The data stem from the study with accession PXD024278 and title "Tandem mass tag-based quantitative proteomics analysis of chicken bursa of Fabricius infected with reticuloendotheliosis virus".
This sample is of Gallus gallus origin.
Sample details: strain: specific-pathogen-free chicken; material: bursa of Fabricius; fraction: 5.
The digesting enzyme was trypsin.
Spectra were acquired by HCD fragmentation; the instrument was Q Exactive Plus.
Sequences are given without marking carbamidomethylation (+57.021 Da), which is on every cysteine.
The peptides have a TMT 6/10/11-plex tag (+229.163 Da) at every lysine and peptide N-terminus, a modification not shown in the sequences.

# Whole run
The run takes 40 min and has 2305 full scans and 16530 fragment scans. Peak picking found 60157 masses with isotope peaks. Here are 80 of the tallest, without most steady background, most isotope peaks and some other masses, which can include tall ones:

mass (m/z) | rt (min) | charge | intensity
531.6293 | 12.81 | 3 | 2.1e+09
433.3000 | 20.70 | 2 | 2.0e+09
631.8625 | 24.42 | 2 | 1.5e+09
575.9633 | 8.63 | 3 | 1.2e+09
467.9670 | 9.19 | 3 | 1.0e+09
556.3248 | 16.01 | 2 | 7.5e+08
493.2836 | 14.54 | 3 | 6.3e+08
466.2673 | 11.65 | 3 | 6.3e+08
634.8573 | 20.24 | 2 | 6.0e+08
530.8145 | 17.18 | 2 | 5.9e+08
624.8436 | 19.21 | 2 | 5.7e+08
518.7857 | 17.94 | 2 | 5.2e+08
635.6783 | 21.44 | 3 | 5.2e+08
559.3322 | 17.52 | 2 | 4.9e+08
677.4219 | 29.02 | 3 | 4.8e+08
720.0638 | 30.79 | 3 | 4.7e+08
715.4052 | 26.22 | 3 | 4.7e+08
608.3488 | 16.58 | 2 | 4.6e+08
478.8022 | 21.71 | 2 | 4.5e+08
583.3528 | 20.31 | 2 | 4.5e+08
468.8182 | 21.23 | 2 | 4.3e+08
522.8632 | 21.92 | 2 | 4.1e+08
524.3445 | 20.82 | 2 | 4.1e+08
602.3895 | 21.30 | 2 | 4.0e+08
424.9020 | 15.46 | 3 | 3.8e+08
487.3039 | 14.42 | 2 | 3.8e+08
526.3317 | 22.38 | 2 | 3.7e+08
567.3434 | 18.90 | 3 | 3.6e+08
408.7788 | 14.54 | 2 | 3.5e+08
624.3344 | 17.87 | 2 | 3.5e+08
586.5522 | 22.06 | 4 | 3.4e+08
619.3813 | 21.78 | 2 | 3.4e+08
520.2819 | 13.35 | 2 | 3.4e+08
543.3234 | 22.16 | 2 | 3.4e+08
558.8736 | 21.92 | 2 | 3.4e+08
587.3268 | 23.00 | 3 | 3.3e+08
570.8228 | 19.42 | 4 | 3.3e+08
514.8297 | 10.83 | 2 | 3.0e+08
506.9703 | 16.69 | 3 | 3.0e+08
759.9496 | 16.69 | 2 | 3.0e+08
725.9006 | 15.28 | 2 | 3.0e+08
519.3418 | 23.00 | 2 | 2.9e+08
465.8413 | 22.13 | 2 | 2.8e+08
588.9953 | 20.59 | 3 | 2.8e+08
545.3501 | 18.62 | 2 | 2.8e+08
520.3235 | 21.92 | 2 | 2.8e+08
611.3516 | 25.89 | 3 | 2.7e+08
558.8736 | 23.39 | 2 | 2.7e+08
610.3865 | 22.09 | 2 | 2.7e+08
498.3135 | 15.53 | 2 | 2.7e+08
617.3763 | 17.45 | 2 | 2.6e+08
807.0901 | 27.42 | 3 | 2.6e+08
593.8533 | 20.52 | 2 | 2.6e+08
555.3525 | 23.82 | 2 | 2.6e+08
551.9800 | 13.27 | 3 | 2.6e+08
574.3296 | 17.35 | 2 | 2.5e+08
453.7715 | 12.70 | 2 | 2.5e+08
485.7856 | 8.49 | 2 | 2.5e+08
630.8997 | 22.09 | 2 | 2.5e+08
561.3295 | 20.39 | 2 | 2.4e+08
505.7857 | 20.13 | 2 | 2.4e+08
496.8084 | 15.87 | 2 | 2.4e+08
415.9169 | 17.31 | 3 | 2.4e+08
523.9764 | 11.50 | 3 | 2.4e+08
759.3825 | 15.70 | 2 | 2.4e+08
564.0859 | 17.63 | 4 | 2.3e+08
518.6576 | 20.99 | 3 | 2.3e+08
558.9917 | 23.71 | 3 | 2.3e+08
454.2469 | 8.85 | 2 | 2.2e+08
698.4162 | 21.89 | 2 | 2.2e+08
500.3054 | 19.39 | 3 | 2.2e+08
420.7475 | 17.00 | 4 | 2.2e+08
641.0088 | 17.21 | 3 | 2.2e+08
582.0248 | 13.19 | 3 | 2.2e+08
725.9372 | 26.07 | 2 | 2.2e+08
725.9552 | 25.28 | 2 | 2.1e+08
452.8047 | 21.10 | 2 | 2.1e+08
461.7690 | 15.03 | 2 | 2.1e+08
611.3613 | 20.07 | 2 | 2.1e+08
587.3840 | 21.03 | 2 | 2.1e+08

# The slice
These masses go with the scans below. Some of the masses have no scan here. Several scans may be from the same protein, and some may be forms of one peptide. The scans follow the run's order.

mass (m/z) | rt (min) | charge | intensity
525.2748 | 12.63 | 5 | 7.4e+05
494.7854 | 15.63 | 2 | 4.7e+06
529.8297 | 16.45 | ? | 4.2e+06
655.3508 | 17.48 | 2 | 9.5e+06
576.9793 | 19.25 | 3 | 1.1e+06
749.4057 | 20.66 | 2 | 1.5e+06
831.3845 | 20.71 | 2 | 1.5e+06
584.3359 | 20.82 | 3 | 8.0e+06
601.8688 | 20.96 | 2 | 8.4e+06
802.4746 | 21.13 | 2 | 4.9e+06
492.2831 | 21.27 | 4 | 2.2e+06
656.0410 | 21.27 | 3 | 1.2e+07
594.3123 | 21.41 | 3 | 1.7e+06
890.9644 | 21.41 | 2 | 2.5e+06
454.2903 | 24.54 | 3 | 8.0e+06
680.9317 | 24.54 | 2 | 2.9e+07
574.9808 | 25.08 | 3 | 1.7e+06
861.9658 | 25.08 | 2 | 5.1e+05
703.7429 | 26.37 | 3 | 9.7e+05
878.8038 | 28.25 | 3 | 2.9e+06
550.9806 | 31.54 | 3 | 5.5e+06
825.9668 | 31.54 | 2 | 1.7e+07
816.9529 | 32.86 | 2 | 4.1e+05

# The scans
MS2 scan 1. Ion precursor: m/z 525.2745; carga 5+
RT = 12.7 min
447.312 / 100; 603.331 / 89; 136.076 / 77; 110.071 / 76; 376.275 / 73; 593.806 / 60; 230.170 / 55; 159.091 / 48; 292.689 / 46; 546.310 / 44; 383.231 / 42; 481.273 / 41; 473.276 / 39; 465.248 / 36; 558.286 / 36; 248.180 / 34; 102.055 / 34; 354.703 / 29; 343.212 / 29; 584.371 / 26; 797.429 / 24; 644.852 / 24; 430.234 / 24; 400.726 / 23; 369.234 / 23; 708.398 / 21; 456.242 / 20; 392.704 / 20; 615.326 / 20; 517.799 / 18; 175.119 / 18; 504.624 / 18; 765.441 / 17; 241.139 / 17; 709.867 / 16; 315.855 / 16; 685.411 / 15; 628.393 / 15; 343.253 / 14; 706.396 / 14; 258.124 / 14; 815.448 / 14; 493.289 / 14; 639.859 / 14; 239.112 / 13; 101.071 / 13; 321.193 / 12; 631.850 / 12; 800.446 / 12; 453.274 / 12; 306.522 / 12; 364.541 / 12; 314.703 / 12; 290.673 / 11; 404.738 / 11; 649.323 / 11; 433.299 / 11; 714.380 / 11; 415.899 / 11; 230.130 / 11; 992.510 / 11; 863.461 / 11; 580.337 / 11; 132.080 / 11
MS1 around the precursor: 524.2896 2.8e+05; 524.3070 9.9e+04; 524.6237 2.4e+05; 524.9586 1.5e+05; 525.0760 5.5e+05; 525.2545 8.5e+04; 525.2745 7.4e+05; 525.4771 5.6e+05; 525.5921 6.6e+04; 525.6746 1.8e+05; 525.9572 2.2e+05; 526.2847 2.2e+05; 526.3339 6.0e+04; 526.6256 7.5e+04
Proposed sequence: RIEHPTAGNTEAWEDTHAK isolated at M+1
Reliability: 0.98
Identified fragments:
102.055	immonium E
110.071	immonium H
159.091	immonium W
230.130	int(AW-CO)
230.170	intact tag
239.112	int(TH)
258.124	int(AW)
292.689	y3++
314.703	b3++
343.212	y4++
364.541	b8+++
376.275	y1
383.231	b4++
400.726	y5++
447.312	y2
456.242	y6-H2O++
465.248	y6++
473.276	b6-H2O++
517.799	b7++
546.310	b8++
558.286	y7++
584.371	y3
593.806	y8++
603.331	b9++
628.393	b3
644.852	b10-H2O++
649.323	y9-H2O++
685.411	y4
709.867	b11-NH3++
800.446	y5

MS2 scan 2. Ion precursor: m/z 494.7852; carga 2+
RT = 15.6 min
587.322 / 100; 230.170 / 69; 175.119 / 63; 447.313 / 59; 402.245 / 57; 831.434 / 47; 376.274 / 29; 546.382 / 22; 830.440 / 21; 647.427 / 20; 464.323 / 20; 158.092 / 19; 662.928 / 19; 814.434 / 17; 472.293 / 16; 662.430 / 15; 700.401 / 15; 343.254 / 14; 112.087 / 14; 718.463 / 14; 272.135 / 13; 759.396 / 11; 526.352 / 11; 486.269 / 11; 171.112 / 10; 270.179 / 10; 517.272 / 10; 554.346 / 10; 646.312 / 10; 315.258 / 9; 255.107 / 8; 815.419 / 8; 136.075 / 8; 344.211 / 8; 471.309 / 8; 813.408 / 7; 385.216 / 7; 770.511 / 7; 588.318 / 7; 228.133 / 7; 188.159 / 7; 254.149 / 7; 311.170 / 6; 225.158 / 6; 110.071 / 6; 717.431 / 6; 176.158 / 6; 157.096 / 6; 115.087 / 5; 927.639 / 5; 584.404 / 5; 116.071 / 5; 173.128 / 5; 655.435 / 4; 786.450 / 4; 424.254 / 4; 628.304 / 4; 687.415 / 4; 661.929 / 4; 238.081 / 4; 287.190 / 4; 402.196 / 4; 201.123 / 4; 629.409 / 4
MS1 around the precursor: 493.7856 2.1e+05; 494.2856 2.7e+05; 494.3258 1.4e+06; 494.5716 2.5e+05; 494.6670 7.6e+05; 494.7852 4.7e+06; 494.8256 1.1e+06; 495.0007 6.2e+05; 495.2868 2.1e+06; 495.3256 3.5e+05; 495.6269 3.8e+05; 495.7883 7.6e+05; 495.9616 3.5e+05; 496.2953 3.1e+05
Proposed sequence: LEDLGGR
Reliability: 0.20
Lower-ranked matches: LELDGGR (0.15)
The order of two neighbouring residues is in doubt.
Identified fragments for the first candidate:
112.087	immonium R-NH3
158.092	y1-NH3
175.119	y1
228.133	int(LGG)
230.170	intact tag
272.135	y3-NH3
315.258	a1
343.254	b1
385.216	y4-NH3
402.245	y4
472.293	b2
486.269	p-NH3++
517.272	y5
587.322	b3
628.304	y6-H2O
646.312	y6
700.401	b4

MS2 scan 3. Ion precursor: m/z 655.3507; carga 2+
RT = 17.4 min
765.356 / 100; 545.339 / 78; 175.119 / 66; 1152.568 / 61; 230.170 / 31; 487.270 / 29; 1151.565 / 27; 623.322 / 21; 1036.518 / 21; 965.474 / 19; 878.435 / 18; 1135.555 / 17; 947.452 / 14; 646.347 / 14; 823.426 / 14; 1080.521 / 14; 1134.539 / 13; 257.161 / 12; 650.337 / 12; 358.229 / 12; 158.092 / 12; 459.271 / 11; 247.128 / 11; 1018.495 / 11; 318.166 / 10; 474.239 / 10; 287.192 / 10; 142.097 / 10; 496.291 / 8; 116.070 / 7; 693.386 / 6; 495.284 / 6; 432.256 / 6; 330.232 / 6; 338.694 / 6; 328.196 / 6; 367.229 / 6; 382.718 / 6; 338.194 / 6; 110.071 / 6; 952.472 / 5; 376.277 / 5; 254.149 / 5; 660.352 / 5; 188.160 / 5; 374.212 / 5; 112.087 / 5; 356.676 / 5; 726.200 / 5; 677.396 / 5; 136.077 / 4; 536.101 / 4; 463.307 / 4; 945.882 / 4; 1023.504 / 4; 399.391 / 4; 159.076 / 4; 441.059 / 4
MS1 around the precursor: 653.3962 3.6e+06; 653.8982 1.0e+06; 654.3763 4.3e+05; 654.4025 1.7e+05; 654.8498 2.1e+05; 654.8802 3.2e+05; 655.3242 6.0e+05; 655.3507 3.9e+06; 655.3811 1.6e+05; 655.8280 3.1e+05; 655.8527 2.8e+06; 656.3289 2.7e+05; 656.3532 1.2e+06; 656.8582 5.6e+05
Proposed sequence: GAEYDLSAVR
Reliability: 0.99
Identified fragments:
112.087	immonium R-NH3
136.077	immonium Y
158.092	y1-NH3
159.076	int(SA)
175.119	y1
230.170	intact tag
257.161	y2-NH3
287.192	b1
328.196	y3-NH3
330.232	a2
358.229	b2
432.256	y4
459.271	a3
487.270	b3
545.339	y5
646.347	p-H2O++
650.337	b4
765.356	b5
823.426	y7
878.435	b6
947.452	b7-H2O
952.472	y8
965.474	b7
1018.495	b8-H2O
1023.504	y9
1036.518	b8

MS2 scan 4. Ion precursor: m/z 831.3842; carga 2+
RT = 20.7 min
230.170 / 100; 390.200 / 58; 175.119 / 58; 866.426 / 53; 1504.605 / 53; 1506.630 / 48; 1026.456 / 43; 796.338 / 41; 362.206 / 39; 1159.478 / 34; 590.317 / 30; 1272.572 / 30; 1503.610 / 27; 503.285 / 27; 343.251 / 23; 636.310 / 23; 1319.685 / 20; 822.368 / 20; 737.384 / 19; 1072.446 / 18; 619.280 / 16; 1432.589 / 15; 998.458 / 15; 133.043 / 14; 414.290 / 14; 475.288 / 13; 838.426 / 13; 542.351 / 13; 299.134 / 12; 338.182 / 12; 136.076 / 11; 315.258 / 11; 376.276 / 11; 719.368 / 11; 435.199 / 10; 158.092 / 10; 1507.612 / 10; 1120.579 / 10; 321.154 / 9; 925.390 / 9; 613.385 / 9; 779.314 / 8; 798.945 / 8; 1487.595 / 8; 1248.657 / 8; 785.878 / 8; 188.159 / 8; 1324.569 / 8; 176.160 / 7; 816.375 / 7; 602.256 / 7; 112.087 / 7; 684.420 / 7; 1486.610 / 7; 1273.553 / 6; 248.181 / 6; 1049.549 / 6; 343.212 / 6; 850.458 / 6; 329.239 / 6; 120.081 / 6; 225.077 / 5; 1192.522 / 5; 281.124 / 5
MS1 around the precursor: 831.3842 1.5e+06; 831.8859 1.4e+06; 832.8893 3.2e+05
Proposed sequence: CLSFECPSNYR
Reliability: 0.99
Identified fragments:
112.087	immonium R-NH3
120.081	immonium F
133.043	immonium C(cam)
136.076	immonium Y
158.092	y1-NH3
175.119	y1
230.170	intact tag
281.124	int(PSN-H2O)
299.134	int(PSN)
321.154	y2-NH3
338.182	y2
362.206	a1
390.200	b1
435.199	y3-NH3
475.288	a2
503.285	b2
590.317	b3
619.280	y5-NH3
636.310	y5
719.368	b4-H2O
737.384	b4
779.314	y6-NH3
796.338	y6
838.426	a5
866.426	b5
925.390	y7
998.458	a6
1026.456	b6
1072.446	y8
1159.478	y9
1192.522	b8-H2O
1272.572	y10

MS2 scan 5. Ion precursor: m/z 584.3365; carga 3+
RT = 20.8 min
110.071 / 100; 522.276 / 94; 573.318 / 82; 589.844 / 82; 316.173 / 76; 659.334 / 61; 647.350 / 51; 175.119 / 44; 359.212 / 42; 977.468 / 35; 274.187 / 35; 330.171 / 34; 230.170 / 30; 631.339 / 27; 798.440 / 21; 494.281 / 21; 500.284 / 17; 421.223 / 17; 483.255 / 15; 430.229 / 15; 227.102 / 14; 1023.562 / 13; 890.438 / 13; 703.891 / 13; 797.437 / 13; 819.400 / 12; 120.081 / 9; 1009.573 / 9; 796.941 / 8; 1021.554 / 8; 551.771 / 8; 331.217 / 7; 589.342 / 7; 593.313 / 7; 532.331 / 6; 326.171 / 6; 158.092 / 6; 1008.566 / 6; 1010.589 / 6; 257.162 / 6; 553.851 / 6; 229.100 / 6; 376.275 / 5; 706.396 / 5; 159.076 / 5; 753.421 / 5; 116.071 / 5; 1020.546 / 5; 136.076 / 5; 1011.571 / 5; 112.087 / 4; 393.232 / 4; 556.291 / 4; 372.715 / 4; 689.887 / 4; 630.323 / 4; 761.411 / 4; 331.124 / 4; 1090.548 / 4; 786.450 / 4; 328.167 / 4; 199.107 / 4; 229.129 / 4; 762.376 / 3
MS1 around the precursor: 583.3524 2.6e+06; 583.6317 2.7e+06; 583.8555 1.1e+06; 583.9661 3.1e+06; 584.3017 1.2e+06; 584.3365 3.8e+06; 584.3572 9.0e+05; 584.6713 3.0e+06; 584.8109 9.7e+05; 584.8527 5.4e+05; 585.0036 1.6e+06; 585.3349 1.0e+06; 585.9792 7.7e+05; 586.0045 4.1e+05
Proposed sequence: YEALKDPMVAR
Reliability: 0.99
Identified fragments:
112.087	immonium R-NH3
136.076	immonium Y
158.092	y1-NH3
175.119	y1
229.129	y2-NH3
230.170	intact tag
328.167	int(PMV)
393.232	b1
494.281	a2
522.276	b2
532.331	b5++
556.291	y5-NH3
573.318	y5
589.844	b6++
593.313	b3
703.891	b8++
706.396	b4
753.421	b9++
Likely co-fragmented peptide: EYHISAGDFPEVR [z=3] - y2 274.187, y4 500.284, y5 647.350, b3 659.334, y6 762.376, y7 819.400, y8 890.438, y9 977.468, y10 1090.548

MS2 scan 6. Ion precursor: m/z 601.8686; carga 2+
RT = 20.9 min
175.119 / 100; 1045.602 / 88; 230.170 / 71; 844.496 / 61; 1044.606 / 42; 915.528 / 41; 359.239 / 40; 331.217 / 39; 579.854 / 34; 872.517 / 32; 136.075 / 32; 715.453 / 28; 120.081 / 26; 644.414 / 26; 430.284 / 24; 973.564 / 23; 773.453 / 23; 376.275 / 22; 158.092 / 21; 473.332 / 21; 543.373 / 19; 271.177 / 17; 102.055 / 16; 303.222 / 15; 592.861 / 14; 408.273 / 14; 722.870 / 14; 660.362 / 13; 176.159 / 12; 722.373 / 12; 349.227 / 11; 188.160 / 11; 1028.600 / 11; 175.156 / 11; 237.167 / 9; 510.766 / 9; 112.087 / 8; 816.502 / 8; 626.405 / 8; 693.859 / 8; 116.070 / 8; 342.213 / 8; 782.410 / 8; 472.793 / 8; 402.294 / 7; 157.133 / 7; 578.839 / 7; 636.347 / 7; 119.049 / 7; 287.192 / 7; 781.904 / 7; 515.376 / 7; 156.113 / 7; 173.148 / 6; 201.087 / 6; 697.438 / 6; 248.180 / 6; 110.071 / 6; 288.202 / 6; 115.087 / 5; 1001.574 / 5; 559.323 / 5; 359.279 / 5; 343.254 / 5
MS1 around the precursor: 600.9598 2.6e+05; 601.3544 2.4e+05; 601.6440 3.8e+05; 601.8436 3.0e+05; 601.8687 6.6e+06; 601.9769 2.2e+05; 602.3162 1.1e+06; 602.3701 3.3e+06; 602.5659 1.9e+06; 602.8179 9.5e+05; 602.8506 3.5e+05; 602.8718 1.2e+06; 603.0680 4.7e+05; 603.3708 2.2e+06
Proposed sequence: TVLTAEALR
Reliability: 0.99
Identified fragments:
102.055	immonium E
112.087	immonium R-NH3
158.092	y1-NH3
175.119	y1
201.087	int(AE)
230.170	intact tag
271.177	y2-NH3
288.202	y2
303.222	a1
331.217	b1
342.213	y3-NH3
359.239	y3
402.294	a2
430.284	b2
515.376	a3
543.373	b3
559.323	y5
592.861	p-H2O++
626.405	b4-H2O
644.414	b4
660.362	y6
697.438	b5-H2O
715.453	b5
773.453	y7
816.502	a6
844.496	b6
872.517	y8
915.528	b7
1028.600	b8

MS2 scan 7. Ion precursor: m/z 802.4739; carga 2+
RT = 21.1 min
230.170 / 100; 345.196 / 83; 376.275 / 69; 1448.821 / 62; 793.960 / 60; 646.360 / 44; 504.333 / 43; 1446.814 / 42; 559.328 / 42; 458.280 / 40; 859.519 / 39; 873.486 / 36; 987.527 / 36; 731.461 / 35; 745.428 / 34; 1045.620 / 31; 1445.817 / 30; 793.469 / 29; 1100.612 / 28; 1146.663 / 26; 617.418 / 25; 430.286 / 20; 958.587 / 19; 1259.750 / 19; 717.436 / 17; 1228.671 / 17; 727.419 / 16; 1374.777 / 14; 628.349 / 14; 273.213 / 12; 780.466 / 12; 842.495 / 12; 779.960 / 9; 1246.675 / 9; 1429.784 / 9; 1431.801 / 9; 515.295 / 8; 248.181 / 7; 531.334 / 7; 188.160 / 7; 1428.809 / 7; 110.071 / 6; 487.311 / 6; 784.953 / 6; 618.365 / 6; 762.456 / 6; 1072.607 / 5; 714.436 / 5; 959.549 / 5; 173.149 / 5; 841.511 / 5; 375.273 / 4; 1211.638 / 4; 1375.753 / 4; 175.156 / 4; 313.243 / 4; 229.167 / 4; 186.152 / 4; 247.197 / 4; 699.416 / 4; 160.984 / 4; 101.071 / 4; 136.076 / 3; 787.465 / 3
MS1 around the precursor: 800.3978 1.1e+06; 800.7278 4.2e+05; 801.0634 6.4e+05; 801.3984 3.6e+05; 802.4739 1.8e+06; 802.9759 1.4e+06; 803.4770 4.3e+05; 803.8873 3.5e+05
Proposed sequence: DLTSVQNLQK
Reliability: 0.99
Identified fragments:
101.071	immonium Q
230.170	intact tag
345.196	b1
376.275	y1
430.286	a2
458.280	b2
487.311	y2-NH3
504.333	y2
531.334	a3
559.328	b3
617.418	y3
618.365	a4
628.349	b4-H2O
646.360	b4
714.436	y4-NH3
717.436	a5
727.419	b5-H2O
731.461	y4
745.428	b5
793.469	p-H2O++
793.960	p-NH3++
842.495	y5-NH3
859.519	y5
873.486	b6
958.587	y6
987.527	b7
1045.620	y7
1100.612	b8
1146.663	y8
1211.638	b9-NH3
1228.671	b9
1259.750	y9

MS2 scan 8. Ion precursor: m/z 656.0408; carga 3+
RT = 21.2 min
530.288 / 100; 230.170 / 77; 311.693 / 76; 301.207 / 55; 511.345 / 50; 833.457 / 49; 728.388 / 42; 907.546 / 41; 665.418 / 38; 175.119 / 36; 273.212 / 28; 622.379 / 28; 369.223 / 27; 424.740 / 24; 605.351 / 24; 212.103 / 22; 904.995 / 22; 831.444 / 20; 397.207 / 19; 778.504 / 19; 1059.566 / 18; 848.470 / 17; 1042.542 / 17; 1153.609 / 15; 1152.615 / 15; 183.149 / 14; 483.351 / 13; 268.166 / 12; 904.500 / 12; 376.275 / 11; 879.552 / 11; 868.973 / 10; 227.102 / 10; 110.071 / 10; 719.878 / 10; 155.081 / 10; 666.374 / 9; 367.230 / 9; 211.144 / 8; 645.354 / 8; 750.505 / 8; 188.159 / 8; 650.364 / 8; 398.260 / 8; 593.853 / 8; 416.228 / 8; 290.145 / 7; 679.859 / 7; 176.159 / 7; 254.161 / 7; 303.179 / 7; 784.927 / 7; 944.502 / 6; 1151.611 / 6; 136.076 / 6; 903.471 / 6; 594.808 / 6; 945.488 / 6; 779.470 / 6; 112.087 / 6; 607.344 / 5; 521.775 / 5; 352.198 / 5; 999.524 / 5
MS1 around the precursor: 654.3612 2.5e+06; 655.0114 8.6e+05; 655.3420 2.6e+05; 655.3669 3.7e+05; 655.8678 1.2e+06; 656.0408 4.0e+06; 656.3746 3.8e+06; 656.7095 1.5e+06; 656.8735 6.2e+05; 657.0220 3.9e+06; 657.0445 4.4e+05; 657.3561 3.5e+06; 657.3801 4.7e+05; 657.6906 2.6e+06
Proposed sequence: APLPGLEPNPEPRPPR
Reliability: 0.99
Identified fragments:
112.087	immonium R-NH3
155.081	int(PG)
175.119	y1
183.149	int(PL-CO)
211.144	int(PL)
212.103	int(PN)
227.102	int(EP)
230.170	intact tag
254.161	y2-H2O
268.166	int(LPG)
273.212	a1
301.207	b1
303.179	y5-NH3++
311.693	y5++
352.198	y3-NH3
369.223	y3
397.207	int(PGLE)
398.260	b2
416.228	y7-NH3++
424.740	y7++
483.351	a3
511.345	b3
521.775	y9-NH3++
530.288	y9++
594.808	y10++
605.351	y5-NH3
607.344	int(PLPGLE)
622.379	y5
650.364	p-NH3+++
665.418	b5
679.859	y12++
719.878	y13-NH3++
728.388	y13++
750.505	a6
778.504	b6
784.927	y14++
831.444	y7-NH3
833.457	y15++
848.470	y7
879.552	a7
907.546	b7
944.502	y8-H2O
945.488	y8-NH3
1042.542	y9-NH3
1059.566	y9

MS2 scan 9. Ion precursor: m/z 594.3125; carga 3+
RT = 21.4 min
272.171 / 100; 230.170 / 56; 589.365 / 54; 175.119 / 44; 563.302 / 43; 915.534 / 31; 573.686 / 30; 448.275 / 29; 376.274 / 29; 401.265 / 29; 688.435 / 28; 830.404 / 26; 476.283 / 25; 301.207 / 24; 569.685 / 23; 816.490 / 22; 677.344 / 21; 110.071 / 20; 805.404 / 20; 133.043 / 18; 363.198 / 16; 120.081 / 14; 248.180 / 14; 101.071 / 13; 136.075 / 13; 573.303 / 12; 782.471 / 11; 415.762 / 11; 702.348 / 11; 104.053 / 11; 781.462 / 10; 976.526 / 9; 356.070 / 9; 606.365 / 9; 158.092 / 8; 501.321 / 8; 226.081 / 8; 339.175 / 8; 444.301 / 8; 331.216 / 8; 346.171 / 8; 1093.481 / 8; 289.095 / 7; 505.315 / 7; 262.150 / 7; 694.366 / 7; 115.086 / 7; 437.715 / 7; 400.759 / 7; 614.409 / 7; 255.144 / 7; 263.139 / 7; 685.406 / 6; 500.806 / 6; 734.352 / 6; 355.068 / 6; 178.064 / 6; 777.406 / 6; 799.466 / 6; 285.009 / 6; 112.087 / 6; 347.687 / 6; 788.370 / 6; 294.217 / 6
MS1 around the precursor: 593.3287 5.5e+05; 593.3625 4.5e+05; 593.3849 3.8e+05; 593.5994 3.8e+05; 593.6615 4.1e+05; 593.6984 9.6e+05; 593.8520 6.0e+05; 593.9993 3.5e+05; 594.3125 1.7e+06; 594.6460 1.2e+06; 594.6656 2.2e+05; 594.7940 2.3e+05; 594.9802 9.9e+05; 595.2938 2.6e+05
Proposed sequence: AFDNQCQVLITSR
Reliability: 0.99
Identified fragments:
101.071	immonium Q
112.087	immonium R-NH3
120.081	immonium F
133.043	immonium C(cam)
158.092	y1-NH3
175.119	y1
230.170	intact tag
262.150	y2
301.207	b1
346.171	y3-NH3
363.198	y3
448.275	b2
476.283	y4
563.302	b3
589.365	y5
677.344	b4
688.435	y6
777.406	a5
788.370	b5-NH3
799.466	y7-NH3
805.404	b5
816.490	y7
976.526	y8

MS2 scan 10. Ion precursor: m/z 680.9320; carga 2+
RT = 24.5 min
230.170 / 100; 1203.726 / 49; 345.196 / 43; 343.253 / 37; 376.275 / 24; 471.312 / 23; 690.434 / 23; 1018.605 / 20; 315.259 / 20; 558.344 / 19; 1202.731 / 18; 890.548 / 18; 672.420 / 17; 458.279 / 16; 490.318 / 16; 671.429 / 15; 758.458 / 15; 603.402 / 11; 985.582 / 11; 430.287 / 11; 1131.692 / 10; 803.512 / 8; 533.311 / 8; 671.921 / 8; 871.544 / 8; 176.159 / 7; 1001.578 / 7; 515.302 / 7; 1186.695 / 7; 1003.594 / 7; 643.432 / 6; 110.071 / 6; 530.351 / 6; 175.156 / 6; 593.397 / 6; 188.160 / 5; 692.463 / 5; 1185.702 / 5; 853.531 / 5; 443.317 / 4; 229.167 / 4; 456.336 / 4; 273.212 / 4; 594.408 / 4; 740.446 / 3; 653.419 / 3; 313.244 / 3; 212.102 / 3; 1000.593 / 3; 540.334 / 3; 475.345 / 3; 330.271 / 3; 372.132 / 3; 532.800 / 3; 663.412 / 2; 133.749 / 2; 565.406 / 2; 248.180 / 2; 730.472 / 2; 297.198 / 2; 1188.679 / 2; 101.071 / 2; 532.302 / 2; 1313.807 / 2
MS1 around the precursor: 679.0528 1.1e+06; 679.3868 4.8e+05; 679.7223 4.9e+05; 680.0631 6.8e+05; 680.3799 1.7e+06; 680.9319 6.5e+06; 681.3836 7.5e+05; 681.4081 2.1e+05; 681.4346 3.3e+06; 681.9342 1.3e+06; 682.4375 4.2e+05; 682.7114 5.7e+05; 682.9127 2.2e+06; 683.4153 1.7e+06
Proposed sequence: LQSLSLNK
Reliability: 0.99
Identified fragments:
101.071	immonium Q
230.170	intact tag
315.259	a1
343.253	b1
376.275	y1
443.317	a2
471.312	b2
490.318	y2
530.351	a3
540.334	b3-H2O
558.344	b3
603.402	y3
643.432	a4
653.419	b4-H2O
671.429	b4
671.921	p-H2O++
672.420	p-NH3++
690.434	y4
740.446	b5-H2O
758.458	b5
803.512	y5
853.531	b6-H2O
871.544	b6
890.548	y6
985.582	b7
1000.593	y7-H2O
1001.578	y7-NH3
1018.605	y7

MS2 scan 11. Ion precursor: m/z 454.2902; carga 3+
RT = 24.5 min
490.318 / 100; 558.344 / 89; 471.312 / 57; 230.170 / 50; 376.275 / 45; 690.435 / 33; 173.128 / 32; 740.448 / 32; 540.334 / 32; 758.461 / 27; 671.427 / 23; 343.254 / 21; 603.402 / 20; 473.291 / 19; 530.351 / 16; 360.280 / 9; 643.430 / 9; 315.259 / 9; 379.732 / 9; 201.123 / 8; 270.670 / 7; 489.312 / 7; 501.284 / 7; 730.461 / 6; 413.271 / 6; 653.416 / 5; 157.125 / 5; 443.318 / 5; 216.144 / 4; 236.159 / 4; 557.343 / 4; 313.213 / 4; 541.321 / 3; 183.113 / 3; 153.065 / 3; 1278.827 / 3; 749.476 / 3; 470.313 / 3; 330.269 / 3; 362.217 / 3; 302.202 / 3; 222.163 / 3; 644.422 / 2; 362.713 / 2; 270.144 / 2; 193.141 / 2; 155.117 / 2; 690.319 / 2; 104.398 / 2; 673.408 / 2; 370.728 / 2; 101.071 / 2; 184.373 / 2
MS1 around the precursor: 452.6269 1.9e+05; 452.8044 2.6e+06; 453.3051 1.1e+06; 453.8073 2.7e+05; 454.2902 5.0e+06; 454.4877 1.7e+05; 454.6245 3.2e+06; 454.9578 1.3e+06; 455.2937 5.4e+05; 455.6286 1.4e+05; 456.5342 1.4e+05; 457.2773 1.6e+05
The same neutral mass as scan 10, at another charge and at about the same time. Shared peaks include scan 10's b2, b3, b4, b5, y1, y2, y3 and y4.
Proposed sequence: LQSLSLNK
Reliability: 0.99
Identified fragments:
101.071	immonium Q
173.128	int(SL-CO)
183.113	int(SL-H2O)
201.123	int(SL)
230.170	intact tag
302.202	y3++
315.259	a1
343.254	b1
376.275	y1
443.318	a2
471.312	b2
473.291	y2-NH3
490.318	y2
530.351	a3
540.334	b3-H2O
541.321	b3-NH3
558.344	b3
603.402	y3
643.430	a4
653.416	b4-H2O
671.427	b4
673.408	y4-NH3
690.435	y4
730.461	a5
740.448	b5-H2O
758.461	b5

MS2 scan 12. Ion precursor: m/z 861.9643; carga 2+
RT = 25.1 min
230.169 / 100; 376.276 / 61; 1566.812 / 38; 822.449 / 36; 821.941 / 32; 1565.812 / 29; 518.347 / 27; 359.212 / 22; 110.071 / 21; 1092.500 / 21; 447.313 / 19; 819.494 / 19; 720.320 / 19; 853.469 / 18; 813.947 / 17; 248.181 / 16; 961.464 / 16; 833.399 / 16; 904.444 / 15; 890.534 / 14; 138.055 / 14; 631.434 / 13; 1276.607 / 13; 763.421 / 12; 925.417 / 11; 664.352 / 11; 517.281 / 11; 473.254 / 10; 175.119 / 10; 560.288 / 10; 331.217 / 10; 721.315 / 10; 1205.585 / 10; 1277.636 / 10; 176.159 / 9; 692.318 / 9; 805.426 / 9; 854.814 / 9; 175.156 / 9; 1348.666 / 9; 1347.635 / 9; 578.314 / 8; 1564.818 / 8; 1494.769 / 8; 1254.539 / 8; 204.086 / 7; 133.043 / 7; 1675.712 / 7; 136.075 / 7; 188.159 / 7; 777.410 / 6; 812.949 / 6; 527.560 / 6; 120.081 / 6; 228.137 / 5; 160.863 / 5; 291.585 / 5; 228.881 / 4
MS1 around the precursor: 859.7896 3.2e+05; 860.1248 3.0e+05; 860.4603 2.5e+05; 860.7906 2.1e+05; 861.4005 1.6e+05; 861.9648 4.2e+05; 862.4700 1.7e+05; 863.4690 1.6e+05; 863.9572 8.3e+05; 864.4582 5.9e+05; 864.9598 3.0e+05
Proposed sequence: ENSCLAGMIAAK
Reliability: 0.99
Identified fragments:
133.043	immonium C(cam)
230.169	intact tag
331.217	a1
359.212	b1
376.276	y1
447.313	y2
473.254	b2
518.347	y3
560.288	b3
631.434	y4
720.320	b4
819.494	y6
833.399	b5
890.534	y7
904.444	b6
961.464	b7
1092.500	b8
1205.585	b9
1276.607	b10

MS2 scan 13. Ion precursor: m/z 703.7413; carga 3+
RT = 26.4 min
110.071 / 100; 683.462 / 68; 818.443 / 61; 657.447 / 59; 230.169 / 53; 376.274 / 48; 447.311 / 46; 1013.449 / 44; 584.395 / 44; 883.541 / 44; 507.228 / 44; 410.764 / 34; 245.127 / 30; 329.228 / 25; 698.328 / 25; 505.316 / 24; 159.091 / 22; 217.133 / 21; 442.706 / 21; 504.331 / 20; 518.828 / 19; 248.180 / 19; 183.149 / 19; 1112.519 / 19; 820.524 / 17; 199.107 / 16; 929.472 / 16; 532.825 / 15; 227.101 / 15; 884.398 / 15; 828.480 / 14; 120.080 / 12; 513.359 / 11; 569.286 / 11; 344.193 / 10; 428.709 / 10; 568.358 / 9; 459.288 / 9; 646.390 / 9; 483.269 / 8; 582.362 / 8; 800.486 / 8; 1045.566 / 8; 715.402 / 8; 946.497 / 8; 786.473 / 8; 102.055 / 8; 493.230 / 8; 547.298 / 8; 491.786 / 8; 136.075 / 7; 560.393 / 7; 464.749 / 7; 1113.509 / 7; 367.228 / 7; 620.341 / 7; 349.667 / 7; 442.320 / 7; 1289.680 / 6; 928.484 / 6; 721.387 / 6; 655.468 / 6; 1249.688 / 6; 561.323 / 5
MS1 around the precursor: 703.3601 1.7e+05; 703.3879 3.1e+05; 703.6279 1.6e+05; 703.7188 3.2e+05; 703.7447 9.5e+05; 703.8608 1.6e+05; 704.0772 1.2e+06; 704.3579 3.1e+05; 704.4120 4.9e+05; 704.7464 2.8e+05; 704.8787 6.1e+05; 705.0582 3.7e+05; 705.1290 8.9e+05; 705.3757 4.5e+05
Proposed sequence: VLAAVHPFVQPTDEK
Reliability: 0.99
Identified fragments:
102.055	immonium E
110.071	immonium H
120.080	immonium F
199.107	int(PT)
217.133	int(PF-CO)
230.169	intact tag
245.127	int(PF)
344.193	int(PFV)
376.274	y1
410.764	b6++
442.320	b2
459.288	b7++
464.749	y6-H2O++
505.316	y2
513.359	b3
532.825	b8++
582.362	b9++
584.395	b4
620.341	y3
646.390	b10++
655.468	a5
683.462	b5
721.387	y4
818.443	y5
820.524	b6
928.484	y6-H2O
929.472	y6-NH3
946.497	y6
1045.566	y7
1289.680	y9

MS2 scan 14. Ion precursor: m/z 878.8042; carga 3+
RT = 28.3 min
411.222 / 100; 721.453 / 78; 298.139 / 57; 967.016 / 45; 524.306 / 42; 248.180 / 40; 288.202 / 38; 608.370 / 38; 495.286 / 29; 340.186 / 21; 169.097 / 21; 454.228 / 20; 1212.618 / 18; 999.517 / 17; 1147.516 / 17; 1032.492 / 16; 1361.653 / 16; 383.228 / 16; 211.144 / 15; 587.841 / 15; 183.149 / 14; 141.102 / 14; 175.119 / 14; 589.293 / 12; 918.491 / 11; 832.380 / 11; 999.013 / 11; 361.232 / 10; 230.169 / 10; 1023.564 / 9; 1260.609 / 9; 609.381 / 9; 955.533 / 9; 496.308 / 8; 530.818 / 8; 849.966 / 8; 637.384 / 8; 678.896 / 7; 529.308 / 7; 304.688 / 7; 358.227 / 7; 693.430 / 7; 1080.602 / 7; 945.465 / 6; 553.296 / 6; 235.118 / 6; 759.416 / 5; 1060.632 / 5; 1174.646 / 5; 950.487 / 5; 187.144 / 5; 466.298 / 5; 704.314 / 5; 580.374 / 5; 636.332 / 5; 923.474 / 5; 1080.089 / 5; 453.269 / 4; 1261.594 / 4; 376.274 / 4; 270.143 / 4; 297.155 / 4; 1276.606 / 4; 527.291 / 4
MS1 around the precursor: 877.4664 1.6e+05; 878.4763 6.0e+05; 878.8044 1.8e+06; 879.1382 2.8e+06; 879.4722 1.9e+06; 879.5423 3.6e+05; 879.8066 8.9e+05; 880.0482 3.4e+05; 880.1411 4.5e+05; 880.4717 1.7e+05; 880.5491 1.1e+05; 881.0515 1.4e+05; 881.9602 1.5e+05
Proposed sequence: QHIIPLENVTIDSIQDEGDLR
Reliability: 0.99
Identified fragments:
175.119	y1
230.169	intact tag
288.202	y2
304.688	b3++
340.186	int(PLE)
358.227	b1
361.232	b4++
453.269	int(IPLE)
454.228	int(PLEN)
466.298	b6++
495.286	b2
530.818	b7++
553.296	int(PLENV)
580.374	a3
587.841	b8++
589.293	y5
608.370	b3
678.896	b10-H2O++
704.314	y6
721.453	b4
832.380	y7
945.465	y8
1032.492	y9
1060.632	b7
1147.516	y10
1260.609	y11
1361.653	y12

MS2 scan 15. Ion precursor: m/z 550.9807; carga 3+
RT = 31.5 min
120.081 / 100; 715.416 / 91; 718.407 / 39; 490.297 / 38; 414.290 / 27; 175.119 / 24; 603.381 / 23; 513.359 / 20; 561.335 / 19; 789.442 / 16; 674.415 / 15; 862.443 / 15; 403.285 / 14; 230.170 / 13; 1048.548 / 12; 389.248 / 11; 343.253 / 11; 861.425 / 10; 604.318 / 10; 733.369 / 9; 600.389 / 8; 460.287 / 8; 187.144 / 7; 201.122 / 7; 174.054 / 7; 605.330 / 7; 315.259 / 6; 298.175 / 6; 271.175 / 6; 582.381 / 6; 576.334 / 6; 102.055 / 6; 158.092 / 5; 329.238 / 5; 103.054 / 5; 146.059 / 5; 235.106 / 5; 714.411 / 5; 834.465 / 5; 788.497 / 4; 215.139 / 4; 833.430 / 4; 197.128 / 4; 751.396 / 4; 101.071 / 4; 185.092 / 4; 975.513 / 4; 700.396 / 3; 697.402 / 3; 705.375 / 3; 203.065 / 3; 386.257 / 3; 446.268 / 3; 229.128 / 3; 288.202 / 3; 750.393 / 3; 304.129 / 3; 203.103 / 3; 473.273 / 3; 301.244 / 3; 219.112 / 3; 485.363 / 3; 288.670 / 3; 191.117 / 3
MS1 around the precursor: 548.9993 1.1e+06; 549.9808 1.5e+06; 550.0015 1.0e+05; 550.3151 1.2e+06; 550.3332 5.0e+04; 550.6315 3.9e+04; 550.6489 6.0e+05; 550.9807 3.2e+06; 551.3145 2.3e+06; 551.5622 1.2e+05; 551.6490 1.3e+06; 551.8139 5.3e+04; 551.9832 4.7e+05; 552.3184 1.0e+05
Proposed sequence: IAVSDFADITTLR
Reliability: 0.99
Identified fragments:
120.081	immonium F
158.092	y1-NH3
175.119	y1
185.092	int(TT-H2O)
187.144	int(IT-CO)
191.117	int(FA-CO)
197.128	int(IT-H2O)
203.065	int(SD)
203.103	int(TT)
215.139	int(IT)
219.112	int(FA)
230.170	intact tag
271.175	y2-NH3
288.202	y2
315.259	a1
343.253	b1
389.248	y3
414.290	b2
473.273	y4-NH3
485.363	a3
490.297	y4
513.359	b3
582.381	b4-H2O
600.389	b4
603.381	y5
697.402	b5-H2O
700.396	y6-H2O
715.416	b5
718.407	y6
789.442	y7
1048.548	b8

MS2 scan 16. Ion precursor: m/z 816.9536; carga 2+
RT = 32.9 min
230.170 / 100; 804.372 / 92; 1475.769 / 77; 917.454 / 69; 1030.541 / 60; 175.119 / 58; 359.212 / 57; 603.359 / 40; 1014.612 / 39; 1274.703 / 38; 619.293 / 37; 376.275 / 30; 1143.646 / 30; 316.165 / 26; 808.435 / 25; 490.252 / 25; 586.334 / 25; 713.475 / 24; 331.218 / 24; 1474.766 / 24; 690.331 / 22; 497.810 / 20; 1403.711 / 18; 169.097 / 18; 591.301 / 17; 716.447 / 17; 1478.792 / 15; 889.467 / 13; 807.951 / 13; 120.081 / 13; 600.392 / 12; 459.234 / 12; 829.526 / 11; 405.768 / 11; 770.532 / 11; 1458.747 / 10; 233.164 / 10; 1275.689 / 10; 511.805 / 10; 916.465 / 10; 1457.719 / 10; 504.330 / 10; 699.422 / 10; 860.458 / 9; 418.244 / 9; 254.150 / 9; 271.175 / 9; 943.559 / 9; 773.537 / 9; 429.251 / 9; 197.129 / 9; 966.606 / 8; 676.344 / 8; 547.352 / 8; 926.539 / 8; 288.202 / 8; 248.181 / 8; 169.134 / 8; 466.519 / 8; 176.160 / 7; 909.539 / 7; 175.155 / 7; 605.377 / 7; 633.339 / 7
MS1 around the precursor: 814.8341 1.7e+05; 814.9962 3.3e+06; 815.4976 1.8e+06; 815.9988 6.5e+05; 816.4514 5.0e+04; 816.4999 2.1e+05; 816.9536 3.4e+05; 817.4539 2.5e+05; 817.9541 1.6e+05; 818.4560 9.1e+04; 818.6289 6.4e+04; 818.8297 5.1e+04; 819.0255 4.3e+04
Proposed sequence: EMEANILPAFLR
Reliability: 0.99
Identified fragments:
120.081	immonium F
169.097	int(PA)
175.119	y1
230.170	intact tag
271.175	y2-NH3
288.202	y2
316.165	int(PAF)
331.218	a1
359.212	b1
418.244	y3-NH3
429.251	int(LPAF)
490.252	b2
586.334	y5-NH3
591.301	a3
603.359	y5
619.293	b3
690.331	b4
699.422	y6-NH3
716.447	y6
804.372	b5
807.951	p-H2O++
808.435	p-NH3++
829.526	y7
889.467	a6
917.454	b6
926.539	y8-NH3
1014.612	y9
1030.541	b7
1143.646	y10

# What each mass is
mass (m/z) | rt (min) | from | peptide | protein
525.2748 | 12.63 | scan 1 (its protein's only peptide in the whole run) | RIEHPTAGNTEAWEDTHAK isolated at M+1 | NF1 (rests on one peptide)
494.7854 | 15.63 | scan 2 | LEDLGGR (only a guess) | -
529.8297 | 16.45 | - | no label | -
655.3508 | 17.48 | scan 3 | GAEYDLSAVR | RELA
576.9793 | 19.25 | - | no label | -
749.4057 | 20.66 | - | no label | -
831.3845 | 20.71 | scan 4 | CLSFECPSNYR | FBLN2
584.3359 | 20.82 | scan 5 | YEALKDPMVAR | SPTAN1
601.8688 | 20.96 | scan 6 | TVLTAEALR | APAF1
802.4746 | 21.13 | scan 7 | DLTSVQNLQK | SPTAN1
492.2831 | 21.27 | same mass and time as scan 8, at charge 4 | APLPGLEPNPEPRPPR | RELA
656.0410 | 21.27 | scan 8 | APLPGLEPNPEPRPPR | RELA
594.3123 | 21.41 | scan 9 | AFDNQCQVLITSR | APAF1
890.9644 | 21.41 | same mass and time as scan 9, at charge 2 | AFDNQCQVLITSR | APAF1
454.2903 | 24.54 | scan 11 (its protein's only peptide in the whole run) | LQSLSLNK | PDAP1 (rests on one peptide)
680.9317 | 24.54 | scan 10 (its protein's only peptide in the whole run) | LQSLSLNK | PDAP1 (rests on one peptide)
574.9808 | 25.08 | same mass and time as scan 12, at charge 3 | ENSCLAGMIAAK | FBLN2
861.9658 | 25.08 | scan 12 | ENSCLAGMIAAK | FBLN2
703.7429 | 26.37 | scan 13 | VLAAVHPFVQPTDEK | RFTN1
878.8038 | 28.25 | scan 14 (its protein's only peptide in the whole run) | QHIIPLENVTIDSIQDEGDLR | PLEKHF2 (rests on one peptide)
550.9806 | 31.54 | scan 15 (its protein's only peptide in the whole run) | IAVSDFADITTLR | OGN (rests on one peptide)
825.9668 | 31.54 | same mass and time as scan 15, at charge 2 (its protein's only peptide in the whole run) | IAVSDFADITTLR | OGN (rests on one peptide)
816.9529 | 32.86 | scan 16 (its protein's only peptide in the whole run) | EMEANILPAFLR | ORC5 (rests on one peptide)

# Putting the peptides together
- Scans 3 and 8: 2 peptides of Transcription factor p65 (RELA, P98152). These scans cover residues 155-164 and 321-336 of its 558 residues.
- Scans 4 and 12: 2 peptides of Fibulin-2 (FBLN2, A0A8V1A9U7). These scans cover residues 497-508 and 1063-1073 of its 1196 residues.
- Scans 5 and 7: 2 peptides of Spectrin alpha chain, non-erythrocytic 1 (SPTAN1, P07751). These scans cover residues 709-718 and 766-776 of its 2477 residues.
- Scans 6 and 9: 2 peptides of Apoptotic protease-activating factor 1 (APAF1, A0A8V0Y7E8). These scans cover residues 161-169 and 253-265 of its 1257 residues.